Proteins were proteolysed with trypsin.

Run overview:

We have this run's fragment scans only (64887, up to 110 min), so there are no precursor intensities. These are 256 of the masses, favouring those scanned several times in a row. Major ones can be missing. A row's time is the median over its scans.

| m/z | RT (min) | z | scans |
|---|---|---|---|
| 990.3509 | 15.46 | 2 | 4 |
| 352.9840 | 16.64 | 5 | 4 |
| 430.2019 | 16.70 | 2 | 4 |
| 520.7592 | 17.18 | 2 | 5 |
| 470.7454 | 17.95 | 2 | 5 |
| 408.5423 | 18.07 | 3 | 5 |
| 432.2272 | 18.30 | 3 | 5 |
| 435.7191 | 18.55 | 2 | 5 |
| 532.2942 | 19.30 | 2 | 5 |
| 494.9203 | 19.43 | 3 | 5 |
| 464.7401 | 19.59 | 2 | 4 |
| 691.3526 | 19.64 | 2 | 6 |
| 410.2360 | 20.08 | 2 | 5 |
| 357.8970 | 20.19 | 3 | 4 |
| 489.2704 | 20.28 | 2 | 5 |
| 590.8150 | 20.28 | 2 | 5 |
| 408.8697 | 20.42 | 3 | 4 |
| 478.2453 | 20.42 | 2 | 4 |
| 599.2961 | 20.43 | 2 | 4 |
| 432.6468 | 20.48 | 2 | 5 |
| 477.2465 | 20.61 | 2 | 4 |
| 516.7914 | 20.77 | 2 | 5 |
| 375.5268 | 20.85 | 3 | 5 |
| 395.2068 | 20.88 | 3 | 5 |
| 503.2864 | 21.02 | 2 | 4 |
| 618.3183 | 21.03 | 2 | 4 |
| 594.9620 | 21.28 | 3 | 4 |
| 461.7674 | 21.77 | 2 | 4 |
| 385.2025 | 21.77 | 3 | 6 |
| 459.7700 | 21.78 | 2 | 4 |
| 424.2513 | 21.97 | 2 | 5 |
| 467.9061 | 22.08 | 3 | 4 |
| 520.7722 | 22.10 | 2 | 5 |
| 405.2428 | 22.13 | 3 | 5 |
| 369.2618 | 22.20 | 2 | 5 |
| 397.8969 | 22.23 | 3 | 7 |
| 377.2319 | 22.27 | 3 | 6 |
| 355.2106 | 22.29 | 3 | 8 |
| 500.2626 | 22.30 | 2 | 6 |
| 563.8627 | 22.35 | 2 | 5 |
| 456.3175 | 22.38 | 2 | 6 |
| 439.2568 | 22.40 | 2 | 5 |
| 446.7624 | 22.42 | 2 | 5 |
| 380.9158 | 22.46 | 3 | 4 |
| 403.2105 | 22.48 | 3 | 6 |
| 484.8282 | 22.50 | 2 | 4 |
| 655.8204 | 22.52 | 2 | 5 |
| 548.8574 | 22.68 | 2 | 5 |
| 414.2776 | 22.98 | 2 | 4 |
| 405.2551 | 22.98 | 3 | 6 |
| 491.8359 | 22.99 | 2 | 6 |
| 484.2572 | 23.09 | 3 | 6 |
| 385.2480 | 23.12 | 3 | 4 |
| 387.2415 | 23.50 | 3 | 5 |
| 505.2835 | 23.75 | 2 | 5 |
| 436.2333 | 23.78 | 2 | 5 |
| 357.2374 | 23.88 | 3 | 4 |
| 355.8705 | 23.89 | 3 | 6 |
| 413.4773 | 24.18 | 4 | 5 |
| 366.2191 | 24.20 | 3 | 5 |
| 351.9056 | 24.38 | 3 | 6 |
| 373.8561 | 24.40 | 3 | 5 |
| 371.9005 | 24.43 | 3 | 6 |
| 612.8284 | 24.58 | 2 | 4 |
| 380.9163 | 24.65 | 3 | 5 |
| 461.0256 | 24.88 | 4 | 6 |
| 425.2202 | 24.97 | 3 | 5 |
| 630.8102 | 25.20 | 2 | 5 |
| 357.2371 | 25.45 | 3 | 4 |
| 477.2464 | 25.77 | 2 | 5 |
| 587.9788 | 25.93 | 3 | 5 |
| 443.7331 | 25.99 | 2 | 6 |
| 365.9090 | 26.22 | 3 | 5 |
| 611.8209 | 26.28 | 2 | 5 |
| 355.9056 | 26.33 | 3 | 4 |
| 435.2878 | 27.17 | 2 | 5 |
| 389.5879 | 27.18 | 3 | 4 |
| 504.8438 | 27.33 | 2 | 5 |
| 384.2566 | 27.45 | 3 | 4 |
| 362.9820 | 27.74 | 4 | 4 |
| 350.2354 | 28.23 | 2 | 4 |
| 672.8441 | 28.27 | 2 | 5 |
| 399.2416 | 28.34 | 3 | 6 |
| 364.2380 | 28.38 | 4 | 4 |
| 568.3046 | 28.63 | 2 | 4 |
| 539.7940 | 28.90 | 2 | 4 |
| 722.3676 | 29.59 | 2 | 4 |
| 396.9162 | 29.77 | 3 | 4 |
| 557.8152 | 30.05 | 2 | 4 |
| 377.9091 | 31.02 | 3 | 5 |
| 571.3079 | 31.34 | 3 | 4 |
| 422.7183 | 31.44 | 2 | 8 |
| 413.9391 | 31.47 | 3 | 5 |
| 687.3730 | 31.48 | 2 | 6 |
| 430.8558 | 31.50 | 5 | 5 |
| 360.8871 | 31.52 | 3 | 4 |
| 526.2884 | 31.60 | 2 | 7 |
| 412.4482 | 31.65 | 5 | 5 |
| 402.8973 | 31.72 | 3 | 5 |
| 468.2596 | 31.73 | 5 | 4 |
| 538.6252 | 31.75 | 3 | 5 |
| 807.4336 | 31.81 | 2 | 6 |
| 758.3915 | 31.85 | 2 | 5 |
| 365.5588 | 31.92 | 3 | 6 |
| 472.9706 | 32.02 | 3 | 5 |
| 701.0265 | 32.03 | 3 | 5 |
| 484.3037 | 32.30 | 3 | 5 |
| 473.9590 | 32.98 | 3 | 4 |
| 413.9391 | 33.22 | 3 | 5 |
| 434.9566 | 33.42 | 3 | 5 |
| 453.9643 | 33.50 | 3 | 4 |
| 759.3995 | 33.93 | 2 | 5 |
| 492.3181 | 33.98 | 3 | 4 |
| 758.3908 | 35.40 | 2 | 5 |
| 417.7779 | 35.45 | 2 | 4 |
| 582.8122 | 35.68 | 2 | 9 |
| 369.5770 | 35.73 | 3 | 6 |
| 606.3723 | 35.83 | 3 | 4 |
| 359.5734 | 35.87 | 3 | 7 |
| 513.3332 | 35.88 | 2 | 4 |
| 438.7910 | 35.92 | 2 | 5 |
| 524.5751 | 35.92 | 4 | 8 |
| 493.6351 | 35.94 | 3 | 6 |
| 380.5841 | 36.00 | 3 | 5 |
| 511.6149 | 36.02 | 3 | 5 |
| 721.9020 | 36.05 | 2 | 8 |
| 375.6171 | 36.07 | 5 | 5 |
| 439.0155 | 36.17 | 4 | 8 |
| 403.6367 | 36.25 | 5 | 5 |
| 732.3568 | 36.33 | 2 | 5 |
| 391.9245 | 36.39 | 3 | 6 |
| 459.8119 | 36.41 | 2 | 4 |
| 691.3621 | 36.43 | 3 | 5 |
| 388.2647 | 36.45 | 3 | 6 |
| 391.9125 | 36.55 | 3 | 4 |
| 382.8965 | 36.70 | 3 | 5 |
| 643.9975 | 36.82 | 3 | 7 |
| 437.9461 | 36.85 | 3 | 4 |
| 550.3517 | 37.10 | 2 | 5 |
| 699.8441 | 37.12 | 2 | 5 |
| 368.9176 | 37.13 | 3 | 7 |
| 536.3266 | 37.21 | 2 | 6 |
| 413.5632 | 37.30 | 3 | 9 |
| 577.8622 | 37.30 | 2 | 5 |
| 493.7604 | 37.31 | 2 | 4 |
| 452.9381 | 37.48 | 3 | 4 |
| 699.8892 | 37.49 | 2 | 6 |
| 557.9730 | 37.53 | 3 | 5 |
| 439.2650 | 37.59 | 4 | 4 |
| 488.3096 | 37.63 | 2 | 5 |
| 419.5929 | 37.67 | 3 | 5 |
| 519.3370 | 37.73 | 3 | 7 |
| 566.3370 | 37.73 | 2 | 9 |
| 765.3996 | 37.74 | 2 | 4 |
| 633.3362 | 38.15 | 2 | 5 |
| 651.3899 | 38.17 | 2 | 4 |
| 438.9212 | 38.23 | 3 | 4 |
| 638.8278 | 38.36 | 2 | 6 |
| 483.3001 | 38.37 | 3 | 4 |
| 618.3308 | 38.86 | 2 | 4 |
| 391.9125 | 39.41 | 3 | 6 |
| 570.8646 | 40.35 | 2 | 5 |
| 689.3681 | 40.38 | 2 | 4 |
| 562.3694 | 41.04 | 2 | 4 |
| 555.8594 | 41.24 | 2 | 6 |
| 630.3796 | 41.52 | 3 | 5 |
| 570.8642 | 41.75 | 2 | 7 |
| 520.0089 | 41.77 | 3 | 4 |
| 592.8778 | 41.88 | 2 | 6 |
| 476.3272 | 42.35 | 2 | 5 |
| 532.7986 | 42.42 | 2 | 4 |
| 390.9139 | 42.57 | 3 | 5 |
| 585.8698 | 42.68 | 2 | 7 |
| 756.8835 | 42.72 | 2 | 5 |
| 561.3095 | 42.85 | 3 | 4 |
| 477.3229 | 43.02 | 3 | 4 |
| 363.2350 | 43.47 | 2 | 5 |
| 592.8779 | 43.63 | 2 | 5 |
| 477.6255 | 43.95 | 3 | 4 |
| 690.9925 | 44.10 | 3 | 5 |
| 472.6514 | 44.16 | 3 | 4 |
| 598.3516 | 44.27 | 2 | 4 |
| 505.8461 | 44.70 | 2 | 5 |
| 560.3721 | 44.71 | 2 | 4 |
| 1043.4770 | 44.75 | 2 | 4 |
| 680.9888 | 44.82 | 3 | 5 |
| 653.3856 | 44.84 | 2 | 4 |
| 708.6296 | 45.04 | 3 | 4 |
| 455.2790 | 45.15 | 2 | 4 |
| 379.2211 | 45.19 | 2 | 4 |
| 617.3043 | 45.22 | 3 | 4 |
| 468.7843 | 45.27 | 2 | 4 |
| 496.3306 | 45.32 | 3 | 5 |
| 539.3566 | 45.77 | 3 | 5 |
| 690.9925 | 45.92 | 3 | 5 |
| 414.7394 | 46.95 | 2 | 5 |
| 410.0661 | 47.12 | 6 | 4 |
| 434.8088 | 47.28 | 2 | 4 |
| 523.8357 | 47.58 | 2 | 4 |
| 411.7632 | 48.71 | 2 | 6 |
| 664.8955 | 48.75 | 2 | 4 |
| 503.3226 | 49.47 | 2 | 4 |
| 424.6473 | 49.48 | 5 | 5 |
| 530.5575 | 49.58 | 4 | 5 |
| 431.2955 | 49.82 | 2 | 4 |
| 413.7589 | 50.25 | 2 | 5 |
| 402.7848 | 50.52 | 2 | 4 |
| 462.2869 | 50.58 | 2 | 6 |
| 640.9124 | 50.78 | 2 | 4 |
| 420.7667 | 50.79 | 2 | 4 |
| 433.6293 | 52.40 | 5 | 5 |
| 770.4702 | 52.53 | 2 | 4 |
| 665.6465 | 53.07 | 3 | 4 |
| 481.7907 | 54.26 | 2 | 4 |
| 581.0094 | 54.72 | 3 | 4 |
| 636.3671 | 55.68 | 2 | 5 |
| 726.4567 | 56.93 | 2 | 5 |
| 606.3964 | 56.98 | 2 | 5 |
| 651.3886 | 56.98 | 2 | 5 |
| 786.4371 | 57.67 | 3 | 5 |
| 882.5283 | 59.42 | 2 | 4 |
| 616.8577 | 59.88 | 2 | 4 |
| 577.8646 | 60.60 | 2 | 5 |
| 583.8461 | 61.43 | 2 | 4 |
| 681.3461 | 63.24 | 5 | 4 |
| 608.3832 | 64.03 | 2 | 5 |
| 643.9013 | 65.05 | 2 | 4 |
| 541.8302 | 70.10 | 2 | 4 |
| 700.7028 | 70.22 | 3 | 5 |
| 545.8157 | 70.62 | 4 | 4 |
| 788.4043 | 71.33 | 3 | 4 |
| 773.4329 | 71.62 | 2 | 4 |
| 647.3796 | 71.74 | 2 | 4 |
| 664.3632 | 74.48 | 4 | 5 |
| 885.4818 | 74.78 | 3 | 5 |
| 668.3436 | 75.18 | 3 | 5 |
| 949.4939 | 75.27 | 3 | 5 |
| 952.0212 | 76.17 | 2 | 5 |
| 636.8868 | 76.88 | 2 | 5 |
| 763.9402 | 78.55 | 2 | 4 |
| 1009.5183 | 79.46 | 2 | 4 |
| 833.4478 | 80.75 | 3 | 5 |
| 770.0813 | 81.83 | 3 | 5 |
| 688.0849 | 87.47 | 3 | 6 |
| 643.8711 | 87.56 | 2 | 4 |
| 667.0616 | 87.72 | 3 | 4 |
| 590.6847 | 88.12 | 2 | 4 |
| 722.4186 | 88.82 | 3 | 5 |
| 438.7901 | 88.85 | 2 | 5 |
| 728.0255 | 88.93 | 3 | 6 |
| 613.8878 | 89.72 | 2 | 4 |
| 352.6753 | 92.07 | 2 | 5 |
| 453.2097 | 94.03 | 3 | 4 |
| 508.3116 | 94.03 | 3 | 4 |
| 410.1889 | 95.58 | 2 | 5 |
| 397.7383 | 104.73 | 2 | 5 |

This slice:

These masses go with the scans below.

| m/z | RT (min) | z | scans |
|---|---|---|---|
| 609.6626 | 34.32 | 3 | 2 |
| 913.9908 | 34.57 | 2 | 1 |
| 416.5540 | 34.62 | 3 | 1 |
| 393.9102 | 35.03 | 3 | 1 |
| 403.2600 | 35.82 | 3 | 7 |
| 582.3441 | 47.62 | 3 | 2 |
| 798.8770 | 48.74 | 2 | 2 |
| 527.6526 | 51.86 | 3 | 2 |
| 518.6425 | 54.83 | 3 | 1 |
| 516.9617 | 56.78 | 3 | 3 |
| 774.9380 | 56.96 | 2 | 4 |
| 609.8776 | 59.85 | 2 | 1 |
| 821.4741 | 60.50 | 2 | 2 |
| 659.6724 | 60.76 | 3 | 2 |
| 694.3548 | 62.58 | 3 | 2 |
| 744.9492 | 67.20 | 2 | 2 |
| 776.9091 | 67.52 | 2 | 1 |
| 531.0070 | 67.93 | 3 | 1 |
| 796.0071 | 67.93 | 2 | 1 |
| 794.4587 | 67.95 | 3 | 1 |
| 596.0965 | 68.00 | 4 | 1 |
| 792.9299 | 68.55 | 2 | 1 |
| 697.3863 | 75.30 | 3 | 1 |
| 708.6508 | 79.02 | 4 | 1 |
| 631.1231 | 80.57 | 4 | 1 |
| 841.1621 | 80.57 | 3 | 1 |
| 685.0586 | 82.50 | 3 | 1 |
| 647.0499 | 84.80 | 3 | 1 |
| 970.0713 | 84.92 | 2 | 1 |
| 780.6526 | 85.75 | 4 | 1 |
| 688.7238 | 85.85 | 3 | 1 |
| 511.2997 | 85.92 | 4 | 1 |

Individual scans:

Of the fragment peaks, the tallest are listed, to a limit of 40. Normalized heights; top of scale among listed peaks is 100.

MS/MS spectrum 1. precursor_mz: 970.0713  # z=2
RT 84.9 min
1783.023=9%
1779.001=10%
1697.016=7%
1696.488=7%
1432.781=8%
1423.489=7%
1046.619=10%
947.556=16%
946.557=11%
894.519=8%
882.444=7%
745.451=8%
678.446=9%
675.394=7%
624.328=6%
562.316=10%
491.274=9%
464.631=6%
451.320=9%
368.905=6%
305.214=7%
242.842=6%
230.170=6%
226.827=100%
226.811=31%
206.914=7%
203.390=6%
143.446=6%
Candidates: {"[TMTpro]-GEALSALVSEGLGK[TMTpro]": "firm, 99%"}
Matched peaks: 305.214 -> cleaved tag | 451.320 -> y1 | 491.274 -> b2 | 562.316 -> b3 | 675.394 -> b4 | 678.446 -> y4 | 894.519 -> y6 | 946.557 -> b7

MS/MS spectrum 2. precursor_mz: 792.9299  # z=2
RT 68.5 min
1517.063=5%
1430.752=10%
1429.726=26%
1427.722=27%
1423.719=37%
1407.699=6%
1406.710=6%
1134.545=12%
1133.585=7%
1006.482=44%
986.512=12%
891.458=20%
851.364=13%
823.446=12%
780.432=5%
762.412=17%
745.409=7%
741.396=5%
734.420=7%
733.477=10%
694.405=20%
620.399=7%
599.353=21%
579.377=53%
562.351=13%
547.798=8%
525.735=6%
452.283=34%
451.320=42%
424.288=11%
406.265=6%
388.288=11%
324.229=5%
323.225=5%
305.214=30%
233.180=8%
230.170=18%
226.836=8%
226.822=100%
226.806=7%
Candidates: {"[TMTpro]-FFYEN[Deamidated]QK[TMTpro]": "firm, 99%"}
Matched peaks: 305.214 -> cleaved tag | 424.288 -> a1 | 451.320 -> y1 | 452.283 -> b1 | 562.351 -> y2-NH3 | 579.377 -> y2 | 599.353 -> b2 | 694.405 -> y3 | 734.420 -> a3 | 762.412 -> b3 | 823.446 -> y4 | 891.458 -> b4 | 986.512 -> y5 | 1006.482 -> b5 | 1133.585 -> y6 | 1134.545 -> b6

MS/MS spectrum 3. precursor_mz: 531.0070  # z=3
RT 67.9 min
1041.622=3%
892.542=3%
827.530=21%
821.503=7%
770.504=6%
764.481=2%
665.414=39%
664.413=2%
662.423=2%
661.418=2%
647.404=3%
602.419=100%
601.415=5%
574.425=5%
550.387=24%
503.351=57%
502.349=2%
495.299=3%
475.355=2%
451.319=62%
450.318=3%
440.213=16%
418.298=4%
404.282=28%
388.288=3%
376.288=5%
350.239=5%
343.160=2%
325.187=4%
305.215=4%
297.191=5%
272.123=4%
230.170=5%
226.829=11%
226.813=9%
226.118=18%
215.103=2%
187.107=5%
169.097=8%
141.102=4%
Candidates: {"[TMTpro]-VVVPAGVDVK[TMTpro]": "firm, 99%"}
Matched peaks: 141.102 -> int(PA-CO) | 169.097 -> int(PA) | 187.107 -> int(VD-CO) | 215.103 -> int(VD) | 226.118 -> int(PAG) | 272.123 -> int(GVD) | 305.215 -> cleaved tag | 325.187 -> int(VPAG) | 343.160 -> int(AGVD) | 376.288 -> a1 | 404.282 -> b1 | 440.213 -> int(PAGVD) | 451.319 -> y1 | 475.355 -> a2 | 495.299 -> y7²⁺ | 503.351 -> b2 | 550.387 -> y2 | 574.425 -> a3 | 602.419 -> b3 | 647.404 -> y3-H2O | 665.414 -> y3 | 764.481 -> y4 | 770.504 -> b5 | 821.503 -> y5 | 827.530 -> b6 | 892.542 -> y6 | 1041.622 -> b8

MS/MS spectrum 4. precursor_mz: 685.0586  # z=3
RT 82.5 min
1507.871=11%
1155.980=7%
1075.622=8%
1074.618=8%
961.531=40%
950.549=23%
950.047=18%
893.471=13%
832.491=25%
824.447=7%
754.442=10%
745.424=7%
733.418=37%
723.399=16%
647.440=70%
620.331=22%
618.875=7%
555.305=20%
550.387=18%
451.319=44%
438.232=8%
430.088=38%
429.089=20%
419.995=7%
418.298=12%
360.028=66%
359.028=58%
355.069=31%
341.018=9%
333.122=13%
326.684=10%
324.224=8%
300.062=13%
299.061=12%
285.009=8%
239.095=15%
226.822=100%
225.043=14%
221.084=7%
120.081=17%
Candidates: {"[TMTpro]-WELVELM[Oxidation]GQPVK[TMTpro]": "firm, 99%"}
Matched peaks: 324.224 -> y3²⁺ | 333.122 -> int(M[Oxidation]GQ) | 451.319 -> y1 | 550.387 -> y2 | 620.331 -> b2 | 647.440 -> y3 | 733.418 -> b3 | 832.491 -> b4 | 961.531 -> b5 | 1074.618 -> b6 | 1075.622 -> b6+i

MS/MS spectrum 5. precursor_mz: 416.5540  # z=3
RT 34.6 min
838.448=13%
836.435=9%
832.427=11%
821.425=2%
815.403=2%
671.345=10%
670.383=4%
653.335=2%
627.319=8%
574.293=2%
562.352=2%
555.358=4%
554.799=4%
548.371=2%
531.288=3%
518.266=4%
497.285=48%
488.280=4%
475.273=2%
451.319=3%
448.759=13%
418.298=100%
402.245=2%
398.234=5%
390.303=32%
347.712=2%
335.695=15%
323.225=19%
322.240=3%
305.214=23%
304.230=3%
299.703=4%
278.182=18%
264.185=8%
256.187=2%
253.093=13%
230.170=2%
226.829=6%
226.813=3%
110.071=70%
Candidates: none found

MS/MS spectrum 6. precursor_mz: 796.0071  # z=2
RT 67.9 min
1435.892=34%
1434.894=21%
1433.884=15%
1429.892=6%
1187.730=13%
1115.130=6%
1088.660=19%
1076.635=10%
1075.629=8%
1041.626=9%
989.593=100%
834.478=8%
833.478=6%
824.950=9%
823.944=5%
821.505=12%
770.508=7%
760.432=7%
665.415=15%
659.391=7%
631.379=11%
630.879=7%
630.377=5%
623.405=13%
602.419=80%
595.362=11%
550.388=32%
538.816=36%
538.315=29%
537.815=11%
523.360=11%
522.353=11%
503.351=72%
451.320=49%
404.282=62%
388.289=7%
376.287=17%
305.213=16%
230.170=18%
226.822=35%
The same neutral mass as scan 3, at another charge and at about the same time. Shared peaks include scan 3's b2, b3, b5, b8, y1, y2, y3 and y5.
Candidates: {"[TMTpro]-VVVPAGVDVK[TMTpro]": "firm, 99%"}
Matched peaks: 305.213 -> cleaved tag | 376.287 -> a1 | 404.282 -> b1 | 451.320 -> y1 | 503.351 -> b2 | 550.388 -> y2 | 602.419 -> b3 | 665.415 -> y3 | 770.508 -> b5 | 821.505 -> y5 | 989.593 -> y7 | 1041.626 -> b8 | 1088.660 -> y8 | 1187.730 -> y9

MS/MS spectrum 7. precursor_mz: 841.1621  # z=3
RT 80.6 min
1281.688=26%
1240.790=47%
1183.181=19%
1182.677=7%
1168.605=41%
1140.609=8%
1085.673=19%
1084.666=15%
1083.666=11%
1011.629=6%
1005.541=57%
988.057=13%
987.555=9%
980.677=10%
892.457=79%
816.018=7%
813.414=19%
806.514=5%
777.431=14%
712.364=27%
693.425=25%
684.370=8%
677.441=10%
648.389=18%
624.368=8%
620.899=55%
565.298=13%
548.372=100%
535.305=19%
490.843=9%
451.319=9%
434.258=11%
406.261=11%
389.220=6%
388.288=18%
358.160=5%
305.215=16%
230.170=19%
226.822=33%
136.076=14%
Candidates: {"[TMTpro]-TELEDLYLPYK[TMTpro]PK[TMTpro]": "firm, 99%"}
Matched peaks: 136.076 -> Imm-Y | 305.215 -> cleaved tag | 358.160 -> int(LED) | 406.261 -> b1 | 451.319 -> y1 | 490.843 -> y3²⁺ | 535.305 -> b2 | 548.372 -> y2 | 620.899 -> y5²⁺ | 648.389 -> b3 | 677.441 -> y6²⁺ | 693.425 -> int(PYK[TMTpro]) | 777.431 -> b4 | 806.514 -> int(LPYK[TMTpro]) | 892.457 -> b5 | 980.677 -> y3 | 987.555 -> b11²⁺ | 988.057 -> b11²⁺+i | 1005.541 -> b6 | 1140.609 -> a7 | 1168.605 -> b7 | 1240.790 -> y5 | 1281.688 -> b8

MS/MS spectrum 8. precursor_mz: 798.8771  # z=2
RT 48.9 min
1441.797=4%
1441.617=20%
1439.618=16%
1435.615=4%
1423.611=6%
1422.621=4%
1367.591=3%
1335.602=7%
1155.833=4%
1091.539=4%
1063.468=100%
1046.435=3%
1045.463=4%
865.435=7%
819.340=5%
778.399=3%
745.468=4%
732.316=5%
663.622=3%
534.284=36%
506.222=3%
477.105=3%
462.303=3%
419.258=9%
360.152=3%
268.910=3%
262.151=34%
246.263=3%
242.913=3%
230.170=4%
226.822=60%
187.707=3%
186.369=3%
Candidates: {"[TMTpro]-NDPFSPEEDSR": "firm, 99%"}
Matched peaks: 262.151 -> y2 | 360.152 -> y3-NH3 | 419.258 -> b1 | 506.222 -> y4 | 534.284 -> b2 | 732.316 -> y6 | 778.399 -> b4 | 819.340 -> y7 | 865.435 -> b5 | 1045.463 -> y9-H2O | 1046.435 -> y9-NH3 | 1063.468 -> y9 | 1091.539 -> b7 | 1335.602 -> b9 | 1422.621 -> b10

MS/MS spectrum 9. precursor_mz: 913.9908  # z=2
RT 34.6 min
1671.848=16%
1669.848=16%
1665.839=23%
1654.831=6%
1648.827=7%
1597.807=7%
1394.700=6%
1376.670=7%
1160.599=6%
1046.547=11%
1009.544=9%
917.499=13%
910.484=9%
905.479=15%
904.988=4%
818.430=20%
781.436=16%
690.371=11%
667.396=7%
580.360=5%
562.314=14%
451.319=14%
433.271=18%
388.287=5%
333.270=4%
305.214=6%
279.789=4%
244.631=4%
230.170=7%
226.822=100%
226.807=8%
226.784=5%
Candidates: {"[TMTpro]-QEQQVENSEK[TMTpro]": "firm, 99%"}
Matched peaks: 305.214 -> cleaved tag | 433.271 -> b1 | 451.319 -> y1 | 562.314 -> b2 | 580.360 -> y2 | 667.396 -> y3 | 690.371 -> b3 | 781.436 -> y4 | 818.430 -> b4 | 904.988 -> prec-H2O²⁺ | 905.479 -> prec-NH3²⁺ | 910.484 -> y5 | 917.499 -> b5 | 1009.544 -> y6 | 1046.547 -> b6 | 1160.599 -> b7 | 1376.670 -> b9 | 1394.700 -> y9

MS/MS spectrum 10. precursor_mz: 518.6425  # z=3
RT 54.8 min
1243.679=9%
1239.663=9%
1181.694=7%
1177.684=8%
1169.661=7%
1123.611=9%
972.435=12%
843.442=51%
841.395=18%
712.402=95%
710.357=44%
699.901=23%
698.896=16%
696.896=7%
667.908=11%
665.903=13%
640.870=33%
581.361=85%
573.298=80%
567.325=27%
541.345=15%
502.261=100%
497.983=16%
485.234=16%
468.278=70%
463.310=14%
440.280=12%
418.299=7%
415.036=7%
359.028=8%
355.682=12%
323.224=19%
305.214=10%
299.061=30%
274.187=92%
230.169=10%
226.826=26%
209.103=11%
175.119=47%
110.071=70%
Candidates: none found
A peptide near this m/z would explain some peaks: [TMTpro]-YIMMHAPTER, charge 3, m/z 518.27; its peaks: 175.119 -> y1 | 502.261 -> y4 | 573.298 -> y5 | 581.361 -> b2 | 710.357 -> y6 | 712.402 -> b3 | 841.395 -> y7 | 843.442 -> b4 | 972.435 -> y8

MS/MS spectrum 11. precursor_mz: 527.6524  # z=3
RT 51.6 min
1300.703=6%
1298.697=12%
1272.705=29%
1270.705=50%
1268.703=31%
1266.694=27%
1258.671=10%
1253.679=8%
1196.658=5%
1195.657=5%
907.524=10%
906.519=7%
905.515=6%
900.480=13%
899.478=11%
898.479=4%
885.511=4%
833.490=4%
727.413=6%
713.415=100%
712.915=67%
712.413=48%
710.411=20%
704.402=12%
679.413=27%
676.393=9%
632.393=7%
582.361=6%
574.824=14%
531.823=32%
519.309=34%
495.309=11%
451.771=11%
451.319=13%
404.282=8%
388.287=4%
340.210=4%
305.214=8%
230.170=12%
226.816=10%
Candidates: {"[TMTpro]-VDLNRPMK[TMTpro]": "firm, 99%"}
Matched peaks: 305.214 -> cleaved tag | 340.210 -> y3²⁺ | 404.282 -> b1 | 451.319 -> y1 | 451.771 -> b5²⁺ | 519.309 -> b2 | 531.823 -> y6²⁺ | 582.361 -> y2 | 632.393 -> b3 | 679.413 -> y3 | 885.511 -> b5-NH3

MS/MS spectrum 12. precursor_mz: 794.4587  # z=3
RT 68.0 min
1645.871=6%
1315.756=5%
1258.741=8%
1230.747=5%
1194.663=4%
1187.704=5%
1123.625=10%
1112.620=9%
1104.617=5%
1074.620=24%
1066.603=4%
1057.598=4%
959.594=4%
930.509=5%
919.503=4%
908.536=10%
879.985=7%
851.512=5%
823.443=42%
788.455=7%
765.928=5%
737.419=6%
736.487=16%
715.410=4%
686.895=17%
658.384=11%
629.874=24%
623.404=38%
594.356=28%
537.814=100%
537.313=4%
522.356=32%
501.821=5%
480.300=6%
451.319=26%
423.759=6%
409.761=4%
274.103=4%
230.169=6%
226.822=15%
Candidates: {"[TMTpro]-RGQTVLDLAGGTGDLTAK[TMTpro]": "firm, 99%"}
Matched peaks: 274.103 -> int(TGD) | 423.759 -> b5²⁺ | 451.319 -> y1 | 480.300 -> b6²⁺ | 522.356 -> y2 | 537.814 -> b7²⁺ | 594.356 -> b8²⁺ | 623.404 -> y3 | 629.874 -> b9²⁺ | 658.384 -> b10²⁺ | 686.895 -> b11²⁺ | 736.487 -> y4 | 737.419 -> b12²⁺ | 765.928 -> b13²⁺ | 788.455 -> prec-H2O³⁺ | 823.443 -> b14²⁺ | 851.512 -> y5 | 879.985 -> b15²⁺ | 908.536 -> y6 | 930.509 -> b16²⁺ | 959.594 -> b6 | 1057.598 -> b7-NH3 | 1066.603 -> y8 | 1074.620 -> b7 | 1123.625 -> y9 | 1187.704 -> b8 | 1194.663 -> y10 | 1230.747 -> a9 | 1258.741 -> b9 | 1315.756 -> b10 | 1645.871 -> b14

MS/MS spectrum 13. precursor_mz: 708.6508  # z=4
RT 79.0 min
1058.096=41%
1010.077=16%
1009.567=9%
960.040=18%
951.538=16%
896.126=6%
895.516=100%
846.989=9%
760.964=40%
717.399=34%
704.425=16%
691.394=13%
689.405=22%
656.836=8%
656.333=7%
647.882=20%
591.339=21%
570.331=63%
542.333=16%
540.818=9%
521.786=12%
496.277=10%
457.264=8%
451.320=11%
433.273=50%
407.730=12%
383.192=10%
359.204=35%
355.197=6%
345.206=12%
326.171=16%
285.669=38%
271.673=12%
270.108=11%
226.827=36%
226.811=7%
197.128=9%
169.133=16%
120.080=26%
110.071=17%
Candidates: {"[TMTpro]-QHFPVEPGDLLLTGTPAGVGPIRR": "firm, 99%"}
Matched peaks: 110.071 -> Imm-H | 120.080 -> Imm-F | 169.133 -> int(PV-CO) | 197.128 -> int(PV) | 270.108 -> int(PGD) | 285.669 -> b2²⁺ | 326.171 -> int(PVE) | 359.204 -> b3²⁺ | 383.192 -> int(VEPG) | 407.730 -> b4²⁺ | 433.273 -> b1 | 457.264 -> b5²⁺ | 496.277 -> int(PGDLL) | 521.786 -> b6²⁺ | 540.818 -> y11²⁺ | 542.333 -> a2 | 570.331 -> b2 | 591.339 -> y12²⁺ | 647.882 -> y13²⁺ | 656.333 -> b9²⁺ | 656.836 -> b9²⁺+i | 689.405 -> a3 | 704.425 -> y14²⁺ | 717.399 -> b3 | 760.964 -> y15²⁺ | 846.989 -> y17²⁺ | 895.516 -> y18²⁺ | 960.040 -> y19²⁺ | 1009.567 -> y20²⁺ | 1010.077 -> y20²⁺+i | 1058.096 -> y21²⁺

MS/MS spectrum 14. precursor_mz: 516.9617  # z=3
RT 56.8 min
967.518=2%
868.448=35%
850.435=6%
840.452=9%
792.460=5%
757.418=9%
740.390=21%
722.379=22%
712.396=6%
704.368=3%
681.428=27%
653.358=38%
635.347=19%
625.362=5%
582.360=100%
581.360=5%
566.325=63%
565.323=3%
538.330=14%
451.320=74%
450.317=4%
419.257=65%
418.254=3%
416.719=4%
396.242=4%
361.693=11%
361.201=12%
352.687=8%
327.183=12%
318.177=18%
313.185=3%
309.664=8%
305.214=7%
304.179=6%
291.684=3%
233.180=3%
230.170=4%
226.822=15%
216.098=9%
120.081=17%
Candidates: {"[TMTpro]-NFSSQVMK[TMTpro]": "firm, 99%"}
Matched peaks: 120.081 -> Imm-F | 216.098 -> int(SQ) | 291.684 -> y2²⁺ | 305.214 -> cleaved tag | 419.257 -> b1 | 451.320 -> y1 | 538.330 -> a2 | 566.325 -> b2 | 582.360 -> y2 | 625.362 -> a3 | 635.347 -> b3-H2O | 653.358 -> b3 | 681.428 -> y3 | 712.396 -> a4 | 722.379 -> b4-H2O | 740.390 -> b4 | 792.460 -> y4-NH3 | 840.452 -> a5 | 850.435 -> b5-H2O | 868.448 -> b5 | 967.518 -> b6

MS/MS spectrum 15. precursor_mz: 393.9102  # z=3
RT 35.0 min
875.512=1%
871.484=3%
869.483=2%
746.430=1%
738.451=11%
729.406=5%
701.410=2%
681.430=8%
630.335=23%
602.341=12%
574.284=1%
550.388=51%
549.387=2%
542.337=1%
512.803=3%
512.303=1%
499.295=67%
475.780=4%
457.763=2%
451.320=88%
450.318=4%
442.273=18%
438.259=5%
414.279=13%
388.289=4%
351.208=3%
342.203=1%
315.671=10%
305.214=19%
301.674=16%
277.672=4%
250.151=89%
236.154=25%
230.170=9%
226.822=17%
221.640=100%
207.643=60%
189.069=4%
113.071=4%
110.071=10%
Candidates: {"[Acetyl]-MVLLMVK[TMTpro]": "tentative, 50%", "[Acetyl]-MVLLVMK[TMTpro]": "speculative, 25%"}
The order of two neighbouring residues is in doubt.
Matched peaks, taking the likeliest candidate: 305.214 -> cleaved tag | 451.320 -> y1 | 499.295 -> b4 | 550.388 -> y2 | 602.341 -> a5 | 630.335 -> b5 | 681.430 -> y3 | 701.410 -> a6 | 729.406 -> b6

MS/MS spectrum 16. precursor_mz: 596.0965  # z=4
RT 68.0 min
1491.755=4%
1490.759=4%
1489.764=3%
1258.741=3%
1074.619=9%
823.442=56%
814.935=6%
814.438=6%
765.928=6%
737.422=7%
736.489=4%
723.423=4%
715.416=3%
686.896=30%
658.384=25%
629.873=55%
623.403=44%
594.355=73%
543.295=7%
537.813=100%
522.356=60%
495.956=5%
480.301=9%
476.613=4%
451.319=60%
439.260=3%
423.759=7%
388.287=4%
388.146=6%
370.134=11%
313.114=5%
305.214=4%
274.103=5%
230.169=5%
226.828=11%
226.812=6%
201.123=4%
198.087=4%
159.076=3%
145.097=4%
Same neutral mass as scan 12, in a different charge state and at about the same time. Recurring here: scan 12's b11²⁺, b12²⁺, b13²⁺, b14²⁺, y1, y2, y3 and y4.
Candidates: {"[TMTpro]-RGQTVLDLAGGTGDLTAK[TMTpro]": "firm, 99%"}
Matched peaks: 159.076 -> int(GT) | 201.123 -> int(TV) | 274.103 -> int(TGD) | 305.214 -> cleaved tag | 423.759 -> b5²⁺ | 451.319 -> y1 | 480.301 -> b6²⁺ | 522.356 -> y2 | 537.813 -> b7²⁺ | 594.355 -> b8²⁺ | 623.403 -> y3 | 629.873 -> b9²⁺ | 658.384 -> b10²⁺ | 686.896 -> b11²⁺ | 736.489 -> y4 | 737.422 -> b12²⁺ | 765.928 -> b13²⁺ | 814.438 -> b14-H2O²⁺ | 814.935 -> b14-NH3²⁺ | 823.442 -> b14²⁺ | 1074.619 -> b7 | 1258.741 -> b9

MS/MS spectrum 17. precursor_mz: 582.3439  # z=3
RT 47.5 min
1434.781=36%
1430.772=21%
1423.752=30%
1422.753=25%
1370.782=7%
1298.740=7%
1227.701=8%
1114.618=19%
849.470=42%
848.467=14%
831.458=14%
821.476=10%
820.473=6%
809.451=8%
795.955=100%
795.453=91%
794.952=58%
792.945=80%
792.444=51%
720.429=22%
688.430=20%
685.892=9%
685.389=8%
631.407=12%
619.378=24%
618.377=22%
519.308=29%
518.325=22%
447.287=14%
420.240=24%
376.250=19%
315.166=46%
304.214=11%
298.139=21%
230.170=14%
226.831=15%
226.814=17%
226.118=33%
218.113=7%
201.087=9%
Candidates: {"[TMTpro]-AAALGYGTEK[TMTpro]R": "good, 90%"}
Matched peaks: 304.214 -> y2²⁺ | 376.250 -> b1 | 447.287 -> b2 | 518.325 -> b3 | 631.407 -> b4 | 685.389 -> y10²⁺ | 685.892 -> y10²⁺+i | 688.430 -> b5 | 1114.618 -> y7 | 1227.701 -> y8 | 1298.740 -> y9

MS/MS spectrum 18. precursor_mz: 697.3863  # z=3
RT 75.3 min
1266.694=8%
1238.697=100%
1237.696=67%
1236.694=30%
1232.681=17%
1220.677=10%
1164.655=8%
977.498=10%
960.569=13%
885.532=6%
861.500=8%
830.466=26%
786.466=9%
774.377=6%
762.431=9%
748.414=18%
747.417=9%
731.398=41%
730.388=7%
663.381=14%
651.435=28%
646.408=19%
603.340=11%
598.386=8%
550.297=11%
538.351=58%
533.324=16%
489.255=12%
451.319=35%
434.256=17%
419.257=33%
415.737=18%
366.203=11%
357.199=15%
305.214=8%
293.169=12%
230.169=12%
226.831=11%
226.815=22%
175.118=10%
Candidates: {"[TMTpro]-NPSQVM[Oxidation]LDSFISK[TMTpro]": "firm, 99%"}
Matched peaks: 305.214 -> cleaved tag | 419.257 -> b1 | 451.319 -> y1 | 538.351 -> y2 | 603.340 -> b3 | 651.435 -> y3 | 731.398 -> b4 | 830.466 -> b5 | 885.532 -> y5 | 977.498 -> b6

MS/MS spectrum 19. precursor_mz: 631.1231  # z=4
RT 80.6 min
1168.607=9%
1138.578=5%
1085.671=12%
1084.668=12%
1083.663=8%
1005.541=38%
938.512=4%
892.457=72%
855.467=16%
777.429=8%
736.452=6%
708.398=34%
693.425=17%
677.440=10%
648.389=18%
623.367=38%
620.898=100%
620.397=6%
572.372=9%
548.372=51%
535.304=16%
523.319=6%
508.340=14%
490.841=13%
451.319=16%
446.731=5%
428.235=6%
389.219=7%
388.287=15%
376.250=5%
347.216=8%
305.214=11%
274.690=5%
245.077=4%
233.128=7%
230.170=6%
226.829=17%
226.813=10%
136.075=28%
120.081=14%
Same neutral mass as scan 7, at another charge and at about the same time. Shared peaks include scan 7's b5, b6, b7, y1, y2, y3²⁺, y5²⁺ and y6²⁺.
Candidates: {"[TMTpro]-TELEDLYLPYK[TMTpro]PK[TMTpro]": "firm, 99%"}
Matched peaks: 136.075 -> Imm-Y | 245.077 -> int(ED) | 274.690 -> y2²⁺ | 305.214 -> cleaved tag | 451.319 -> y1 | 490.841 -> y3²⁺ | 535.304 -> b2 | 548.372 -> y2 | 572.372 -> y4²⁺ | 620.397 -> a3 | 620.898 -> y5²⁺ | 648.389 -> b3 | 677.440 -> y6²⁺ | 693.425 -> int(PYK[TMTpro]) | 777.429 -> b4 | 892.457 -> b5 | 1005.541 -> b6 | 1168.607 -> b7

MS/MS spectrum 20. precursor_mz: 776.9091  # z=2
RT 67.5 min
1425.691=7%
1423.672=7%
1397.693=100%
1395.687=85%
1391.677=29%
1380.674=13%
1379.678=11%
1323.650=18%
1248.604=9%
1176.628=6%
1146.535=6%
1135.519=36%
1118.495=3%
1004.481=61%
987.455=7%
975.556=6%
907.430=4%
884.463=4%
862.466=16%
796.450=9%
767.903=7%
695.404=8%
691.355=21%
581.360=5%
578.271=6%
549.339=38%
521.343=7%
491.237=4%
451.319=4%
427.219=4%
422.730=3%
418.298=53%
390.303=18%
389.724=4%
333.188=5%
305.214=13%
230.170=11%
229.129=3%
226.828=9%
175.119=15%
Candidates: {"[TMTpro]-LMPSELSGGMAR": "firm, 99%"}
Matched peaks: 175.119 -> y1 | 229.129 -> y2-NH3 | 305.214 -> cleaved tag | 390.303 -> a1 | 418.298 -> b1 | 427.219 -> int(PSEL) | 491.237 -> y5 | 521.343 -> a2 | 549.339 -> b2 | 578.271 -> y6 | 691.355 -> y7 | 767.903 -> prec-H2O²⁺ | 862.466 -> b5 | 907.430 -> y9 | 975.556 -> b6 | 987.455 -> y10-NH3 | 1004.481 -> y10 | 1118.495 -> y11-NH3 | 1135.519 -> y11 | 1176.628 -> b9

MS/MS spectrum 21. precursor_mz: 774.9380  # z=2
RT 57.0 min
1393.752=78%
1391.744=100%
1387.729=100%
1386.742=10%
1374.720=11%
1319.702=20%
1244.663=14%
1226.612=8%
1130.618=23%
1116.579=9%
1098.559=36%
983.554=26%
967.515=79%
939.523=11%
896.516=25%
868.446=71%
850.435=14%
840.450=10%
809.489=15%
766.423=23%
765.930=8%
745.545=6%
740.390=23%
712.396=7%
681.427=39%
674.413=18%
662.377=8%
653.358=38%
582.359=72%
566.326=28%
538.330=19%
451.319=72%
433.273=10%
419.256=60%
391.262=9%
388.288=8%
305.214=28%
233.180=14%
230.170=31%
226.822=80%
Same neutral mass as scan 14, at another charge and at about the same time. Recurring here: scan 14's b2, b3, b4, b5, b6, y1, y2 and y3.
Candidates: {"[TMTpro]-NFSSQVMK[TMTpro]": "firm, 99%"}
Matched peaks: 305.214 -> cleaved tag | 391.262 -> a1 | 419.256 -> b1 | 451.319 -> y1 | 538.330 -> a2 | 566.326 -> b2 | 582.359 -> y2 | 653.358 -> b3 | 681.427 -> y3 | 712.396 -> a4 | 740.390 -> b4 | 765.930 -> prec-H2O²⁺ | 766.423 -> prec-NH3²⁺ | 809.489 -> y4 | 840.450 -> a5 | 850.435 -> b5-H2O | 868.446 -> b5 | 896.516 -> y5 | 939.523 -> a6 | 967.515 -> b6 | 983.554 -> y6 | 1098.559 -> b7 | 1130.618 -> y7

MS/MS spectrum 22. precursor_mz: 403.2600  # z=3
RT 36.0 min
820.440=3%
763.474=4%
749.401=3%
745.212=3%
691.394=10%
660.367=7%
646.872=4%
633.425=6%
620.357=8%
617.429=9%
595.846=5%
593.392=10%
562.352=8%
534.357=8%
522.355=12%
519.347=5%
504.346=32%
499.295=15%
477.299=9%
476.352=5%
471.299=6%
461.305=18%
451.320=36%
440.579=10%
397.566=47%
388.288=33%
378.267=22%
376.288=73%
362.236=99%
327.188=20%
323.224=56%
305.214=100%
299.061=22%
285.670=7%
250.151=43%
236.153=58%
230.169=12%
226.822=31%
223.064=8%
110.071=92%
Candidates: none found

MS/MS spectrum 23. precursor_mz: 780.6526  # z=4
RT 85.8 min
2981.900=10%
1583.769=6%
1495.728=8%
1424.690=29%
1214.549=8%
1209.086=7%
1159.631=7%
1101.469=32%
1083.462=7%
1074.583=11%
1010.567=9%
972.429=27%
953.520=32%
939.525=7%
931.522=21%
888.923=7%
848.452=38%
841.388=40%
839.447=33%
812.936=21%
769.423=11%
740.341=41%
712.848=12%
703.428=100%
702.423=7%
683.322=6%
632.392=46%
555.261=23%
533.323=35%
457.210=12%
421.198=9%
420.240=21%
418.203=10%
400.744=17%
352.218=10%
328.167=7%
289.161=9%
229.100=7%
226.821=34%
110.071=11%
Candidates: {"[TMTpro]-DIVAPMVELAGHSAPLIEMTGQHENR": "firm, 99%"}
Matched peaks: 110.071 -> Imm-H | 229.100 -> int(PM) | 289.161 -> y2 | 328.167 -> int(PMV) | 418.203 -> y3 | 420.240 -> b1 | 421.198 -> y7²⁺ | 457.210 -> int(PMVE) | 533.323 -> b2 | 555.261 -> y4 | 632.392 -> b3 | 683.322 -> y5 | 703.428 -> b4 | 712.848 -> y12²⁺ | 740.341 -> y6 | 769.423 -> b12²⁺ | 812.936 -> b13²⁺ | 839.447 -> b14-H2O²⁺ | 841.388 -> y7 | 848.452 -> b14²⁺ | 888.923 -> y16²⁺ | 931.522 -> b6 | 953.520 -> b16²⁺ | 972.429 -> y8 | 1074.583 -> b18²⁺ | 1083.462 -> y9-H2O | 1101.469 -> y9 | 1159.631 -> b8 | 1209.086 -> y22²⁺ | 1214.549 -> y10 | 1424.690 -> y12 | 1495.728 -> y13

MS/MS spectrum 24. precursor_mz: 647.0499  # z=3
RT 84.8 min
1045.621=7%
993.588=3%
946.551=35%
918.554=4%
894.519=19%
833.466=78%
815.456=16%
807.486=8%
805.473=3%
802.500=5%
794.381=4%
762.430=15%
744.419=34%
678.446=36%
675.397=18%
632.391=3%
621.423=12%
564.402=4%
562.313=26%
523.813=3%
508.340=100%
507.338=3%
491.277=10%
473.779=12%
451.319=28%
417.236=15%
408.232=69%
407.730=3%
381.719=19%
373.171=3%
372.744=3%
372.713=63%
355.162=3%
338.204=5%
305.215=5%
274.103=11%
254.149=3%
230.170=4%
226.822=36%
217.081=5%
The same neutral mass as scan 1, in a different charge state and at about the same time. Shared peaks include scan 1's b2, b3, b4, b7, y1, y4 and y6.
Candidates: {"[TMTpro]-GEALSALVSEGLGK[TMTpro]": "firm, 99%"}
Matched peaks: 217.081 -> int(SE) | 274.103 -> int(SEG) | 305.215 -> cleaved tag | 373.171 -> int(VSEG) | 451.319 -> y1 | 491.277 -> b2 | 508.340 -> y2 | 562.313 -> b3 | 621.423 -> y3 | 675.397 -> b4 | 678.446 -> y4 | 744.419 -> b5-H2O | 762.430 -> b5 | 805.473 -> a6 | 807.486 -> y5 | 815.456 -> b6-H2O | 833.466 -> b6 | 894.519 -> y6 | 918.554 -> a7 | 946.551 -> b7 | 993.588 -> y7 | 1045.621 -> b8

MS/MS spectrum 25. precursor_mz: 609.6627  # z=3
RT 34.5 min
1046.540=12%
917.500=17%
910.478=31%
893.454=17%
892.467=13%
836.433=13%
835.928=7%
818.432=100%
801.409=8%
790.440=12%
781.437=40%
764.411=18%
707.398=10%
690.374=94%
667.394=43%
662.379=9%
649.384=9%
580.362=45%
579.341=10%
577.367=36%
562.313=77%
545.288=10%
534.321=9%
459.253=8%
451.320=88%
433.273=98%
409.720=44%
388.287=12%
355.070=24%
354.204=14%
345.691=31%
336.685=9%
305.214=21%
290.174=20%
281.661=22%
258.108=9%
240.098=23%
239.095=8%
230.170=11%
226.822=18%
Same neutral mass as scan 9, in a different charge state and at about the same time. Shared peaks include scan 9's b4, b5, b6, y1, y2, y3, y4 and y5.
Candidates: {"[TMTpro]-QEQQVENSEK[TMTpro]": "firm, 99%"}
Matched peaks: 240.098 -> int(EQ-H2O) | 258.108 -> int(EQ) | 305.214 -> cleaved tag | 433.273 -> b1 | 451.320 -> y1 | 534.321 -> a2 | 545.288 -> b2-NH3 | 562.313 -> b2 | 580.362 -> y2 | 649.384 -> y3-H2O | 662.379 -> a3 | 667.394 -> y3 | 690.374 -> b3 | 764.411 -> y4-NH3 | 781.437 -> y4 | 790.440 -> a4 | 801.409 -> b4-NH3 | 818.432 -> b4 | 892.467 -> y5-H2O | 893.454 -> y5-NH3 | 910.478 -> y5 | 917.500 -> b5 | 1046.540 -> b6

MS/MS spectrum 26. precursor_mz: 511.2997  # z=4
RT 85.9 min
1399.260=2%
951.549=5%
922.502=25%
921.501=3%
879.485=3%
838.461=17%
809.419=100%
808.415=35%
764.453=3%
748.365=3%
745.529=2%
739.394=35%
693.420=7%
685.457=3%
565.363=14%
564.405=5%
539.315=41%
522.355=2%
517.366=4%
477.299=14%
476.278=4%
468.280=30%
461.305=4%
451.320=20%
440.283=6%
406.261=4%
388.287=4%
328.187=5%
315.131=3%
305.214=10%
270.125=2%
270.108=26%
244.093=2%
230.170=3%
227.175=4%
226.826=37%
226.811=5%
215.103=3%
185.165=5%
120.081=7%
Candidates: {"[TMTpro]-TAFDVILVDAGANK[TMTpro]": "firm, 99%"}
Matched peaks: 120.081 -> Imm-F | 244.093 -> int(DAG) | 305.214 -> cleaved tag | 315.131 -> int(DAGA) | 328.187 -> int(DVI) | 406.261 -> b1 | 451.320 -> y1 | 477.299 -> b2 | 565.363 -> y2 | 693.420 -> y4 | 739.394 -> b4 | 764.453 -> y5 | 838.461 -> b5 | 879.485 -> y6 | 951.549 -> b6

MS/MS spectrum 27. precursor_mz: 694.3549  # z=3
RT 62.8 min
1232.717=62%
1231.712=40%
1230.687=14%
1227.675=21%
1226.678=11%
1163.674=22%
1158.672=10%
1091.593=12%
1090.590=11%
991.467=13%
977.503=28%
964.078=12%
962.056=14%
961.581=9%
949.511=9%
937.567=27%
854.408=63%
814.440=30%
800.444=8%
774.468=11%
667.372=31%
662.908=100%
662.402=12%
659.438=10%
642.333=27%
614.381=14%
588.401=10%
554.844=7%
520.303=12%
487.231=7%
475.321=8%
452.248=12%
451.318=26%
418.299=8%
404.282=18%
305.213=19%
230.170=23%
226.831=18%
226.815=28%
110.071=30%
Candidates: {"[TMTpro]-SQFFYIHPDNPQQR": "firm, 99%"}
Matched peaks: 110.071 -> Imm-H | 305.213 -> cleaved tag | 487.231 -> y8-H2O²⁺ | 520.303 -> b2 | 642.333 -> y5 | 667.372 -> b3 | 814.440 -> b4 | 854.408 -> y7 | 949.511 -> a5 | 977.503 -> b5 | 991.467 -> y8 | 1090.590 -> b6 | 1091.593 -> b6+i

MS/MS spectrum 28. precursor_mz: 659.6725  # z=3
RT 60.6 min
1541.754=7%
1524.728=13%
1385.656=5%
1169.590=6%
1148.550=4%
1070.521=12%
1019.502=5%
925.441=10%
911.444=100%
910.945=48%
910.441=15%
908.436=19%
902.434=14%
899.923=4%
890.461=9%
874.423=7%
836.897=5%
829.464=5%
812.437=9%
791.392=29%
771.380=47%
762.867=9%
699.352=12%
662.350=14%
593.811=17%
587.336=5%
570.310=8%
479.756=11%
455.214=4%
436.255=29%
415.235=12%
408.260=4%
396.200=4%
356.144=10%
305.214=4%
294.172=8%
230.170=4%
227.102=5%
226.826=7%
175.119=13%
Candidates: {"[TMTpro]-MPEEVEELEQQRR": "firm, 99%"}
Matched peaks: 175.119 -> y1 | 227.102 -> int(PE) | 294.172 -> y4²⁺ | 305.214 -> cleaved tag | 356.144 -> int(PEE) | 408.260 -> a1 | 415.235 -> y6²⁺ | 436.255 -> b1 | 455.214 -> int(PEEV) | 479.756 -> y7²⁺ | 570.310 -> y4-NH3 | 587.336 -> y4 | 593.811 -> y9²⁺ | 662.350 -> b3 | 699.352 -> y5-NH3 | 762.867 -> y12-NH3²⁺ | 771.380 -> y12²⁺ | 791.392 -> b4 | 812.437 -> y6-NH3 | 829.464 -> y6 | 890.461 -> b5 | 1019.502 -> b6 | 1070.521 -> y8-NH3 | 1148.550 -> b7 | 1169.590 -> y9-NH3 | 1524.728 -> y12-NH3 | 1541.754 -> y12

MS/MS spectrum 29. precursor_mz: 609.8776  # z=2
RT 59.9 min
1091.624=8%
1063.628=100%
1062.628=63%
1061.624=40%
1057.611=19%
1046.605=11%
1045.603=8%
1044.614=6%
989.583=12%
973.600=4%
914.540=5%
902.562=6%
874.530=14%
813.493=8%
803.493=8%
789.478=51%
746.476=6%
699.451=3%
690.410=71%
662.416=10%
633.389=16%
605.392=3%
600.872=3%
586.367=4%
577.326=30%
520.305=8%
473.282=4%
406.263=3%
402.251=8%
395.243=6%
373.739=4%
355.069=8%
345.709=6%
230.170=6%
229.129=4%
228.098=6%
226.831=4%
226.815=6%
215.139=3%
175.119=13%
Candidates: {"[TMTpro]-TNLIGAVAR": "firm, 99%"}
Matched peaks: 175.119 -> y1 | 229.129 -> y2-NH3 | 406.263 -> b1 | 473.282 -> y5 | 520.305 -> b2 | 586.367 -> y6 | 600.872 -> prec-H2O²⁺ | 605.392 -> a3 | 633.389 -> b3 | 699.451 -> y7 | 746.476 -> b4 | 803.493 -> b5 | 813.493 -> y8 | 874.530 -> b6 | 973.600 -> b7

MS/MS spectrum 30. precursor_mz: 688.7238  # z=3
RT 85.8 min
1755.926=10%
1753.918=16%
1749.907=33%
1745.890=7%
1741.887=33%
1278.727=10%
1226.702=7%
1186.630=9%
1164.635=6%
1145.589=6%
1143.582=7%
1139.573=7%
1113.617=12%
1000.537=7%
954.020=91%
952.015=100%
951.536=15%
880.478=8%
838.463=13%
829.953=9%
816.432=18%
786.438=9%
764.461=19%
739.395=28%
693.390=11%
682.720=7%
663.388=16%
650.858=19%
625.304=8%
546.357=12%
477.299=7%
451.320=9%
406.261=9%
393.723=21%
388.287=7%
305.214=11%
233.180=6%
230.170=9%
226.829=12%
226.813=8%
Candidates: not identified

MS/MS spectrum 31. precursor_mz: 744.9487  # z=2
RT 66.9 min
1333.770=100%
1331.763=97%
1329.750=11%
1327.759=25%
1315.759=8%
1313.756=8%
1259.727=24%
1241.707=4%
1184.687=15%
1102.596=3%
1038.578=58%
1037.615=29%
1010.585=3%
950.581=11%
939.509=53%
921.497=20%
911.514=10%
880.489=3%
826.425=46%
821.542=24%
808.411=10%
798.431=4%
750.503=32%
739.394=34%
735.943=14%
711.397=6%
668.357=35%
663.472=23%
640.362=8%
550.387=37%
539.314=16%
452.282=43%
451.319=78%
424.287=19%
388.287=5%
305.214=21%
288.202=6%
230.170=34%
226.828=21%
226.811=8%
Candidates: {"[TMTpro]-FSEASLVK[TMTpro]": "firm, 99%"}
Matched peaks: 305.214 -> cleaved tag | 424.287 -> a1 | 451.319 -> y1 | 452.282 -> b1 | 539.314 -> b2 | 550.387 -> y2 | 640.362 -> a3 | 663.472 -> y3 | 668.357 -> b3 | 711.397 -> a4 | 735.943 -> prec-H2O²⁺ | 739.394 -> b4 | 750.503 -> y4 | 798.431 -> a5 | 808.411 -> b5-H2O | 821.542 -> y5 | 826.425 -> b5 | 911.514 -> a6 | 921.497 -> b6-H2O | 939.509 -> b6 | 950.581 -> y6 | 1010.585 -> a7 | 1037.615 -> y7 | 1038.578 -> b7

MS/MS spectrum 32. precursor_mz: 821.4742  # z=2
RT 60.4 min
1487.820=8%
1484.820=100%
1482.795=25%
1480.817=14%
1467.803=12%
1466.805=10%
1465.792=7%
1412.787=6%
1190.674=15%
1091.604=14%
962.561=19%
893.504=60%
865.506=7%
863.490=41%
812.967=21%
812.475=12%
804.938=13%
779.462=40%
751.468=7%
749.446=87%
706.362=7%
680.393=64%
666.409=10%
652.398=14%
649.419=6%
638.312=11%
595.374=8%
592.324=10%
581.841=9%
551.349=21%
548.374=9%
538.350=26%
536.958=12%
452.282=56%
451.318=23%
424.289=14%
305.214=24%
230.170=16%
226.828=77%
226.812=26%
Candidates: {"[TMTpro]-FVEVNPNSK[TMTpro]": "firm, 99%"}
Matched peaks: 305.214 -> cleaved tag | 424.289 -> a1 | 451.318 -> y1 | 452.282 -> b1 | 538.350 -> y2 | 551.349 -> b2 | 652.398 -> y3 | 680.393 -> b3 | 749.446 -> y4 | 751.468 -> a4 | 779.462 -> b4 | 812.475 -> prec-H2O²⁺ | 812.967 -> prec-NH3²⁺ | 863.490 -> y5 | 865.506 -> a5 | 893.504 -> b5 | 962.561 -> y6 | 1091.604 -> y7 | 1190.674 -> y8

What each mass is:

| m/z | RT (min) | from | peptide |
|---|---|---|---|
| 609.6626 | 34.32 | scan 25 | [TMTpro]-QEQQVENSEK[TMTpro] |
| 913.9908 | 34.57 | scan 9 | [TMTpro]-QEQQVENSEK[TMTpro] |
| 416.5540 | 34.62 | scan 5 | unknown |
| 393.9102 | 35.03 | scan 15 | [Acetyl]-MVLLMVK[TMTpro] (uncertain) |
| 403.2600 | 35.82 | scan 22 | unknown |
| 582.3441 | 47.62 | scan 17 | [TMTpro]-AAALGYGTEK[TMTpro]R |
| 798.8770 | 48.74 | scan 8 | [TMTpro]-NDPFSPEEDSR |
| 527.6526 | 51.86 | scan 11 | [TMTpro]-VDLNRPMK[TMTpro] |
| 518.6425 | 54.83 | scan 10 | unknown |
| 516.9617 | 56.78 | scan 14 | [TMTpro]-NFSSQVMK[TMTpro] |
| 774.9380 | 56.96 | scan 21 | [TMTpro]-NFSSQVMK[TMTpro] |
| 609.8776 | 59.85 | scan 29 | [TMTpro]-TNLIGAVAR |
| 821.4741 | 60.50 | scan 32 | [TMTpro]-FVEVNPNSK[TMTpro] |
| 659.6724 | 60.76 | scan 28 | [TMTpro]-MPEEVEELEQQRR |
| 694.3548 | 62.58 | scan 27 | [TMTpro]-SQFFYIHPDNPQQR |
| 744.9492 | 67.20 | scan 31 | [TMTpro]-FSEASLVK[TMTpro] |
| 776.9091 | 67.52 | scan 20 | [TMTpro]-LMPSELSGGMAR |
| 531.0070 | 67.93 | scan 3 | [TMTpro]-VVVPAGVDVK[TMTpro] |
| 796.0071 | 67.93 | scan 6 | [TMTpro]-VVVPAGVDVK[TMTpro] |
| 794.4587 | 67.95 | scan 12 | [TMTpro]-RGQTVLDLAGGTGDLTAK[TMTpro] |
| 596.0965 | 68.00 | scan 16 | [TMTpro]-RGQTVLDLAGGTGDLTAK[TMTpro] |
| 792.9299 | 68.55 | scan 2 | [TMTpro]-FFYEN[Deamidated]QK[TMTpro] |
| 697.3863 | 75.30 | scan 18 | [TMTpro]-NPSQVM[Oxidation]LDSFISK[TMTpro] |
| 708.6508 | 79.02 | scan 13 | [TMTpro]-QHFPVEPGDLLLTGTPAGVGPIRR |
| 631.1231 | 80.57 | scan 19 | [TMTpro]-TELEDLYLPYK[TMTpro]PK[TMTpro] |
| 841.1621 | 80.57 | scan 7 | [TMTpro]-TELEDLYLPYK[TMTpro]PK[TMTpro] |
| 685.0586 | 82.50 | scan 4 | [TMTpro]-WELVELM[Oxidation]GQPVK[TMTpro] |
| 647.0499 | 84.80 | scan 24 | [TMTpro]-GEALSALVSEGLGK[TMTpro] |
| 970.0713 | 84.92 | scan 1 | [TMTpro]-GEALSALVSEGLGK[TMTpro] |
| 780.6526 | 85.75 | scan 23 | [TMTpro]-DIVAPMVELAGHSAPLIEMTGQHENR |
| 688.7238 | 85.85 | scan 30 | unknown |
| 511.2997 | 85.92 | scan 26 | [TMTpro]-TAFDVILVDAGANK[TMTpro] |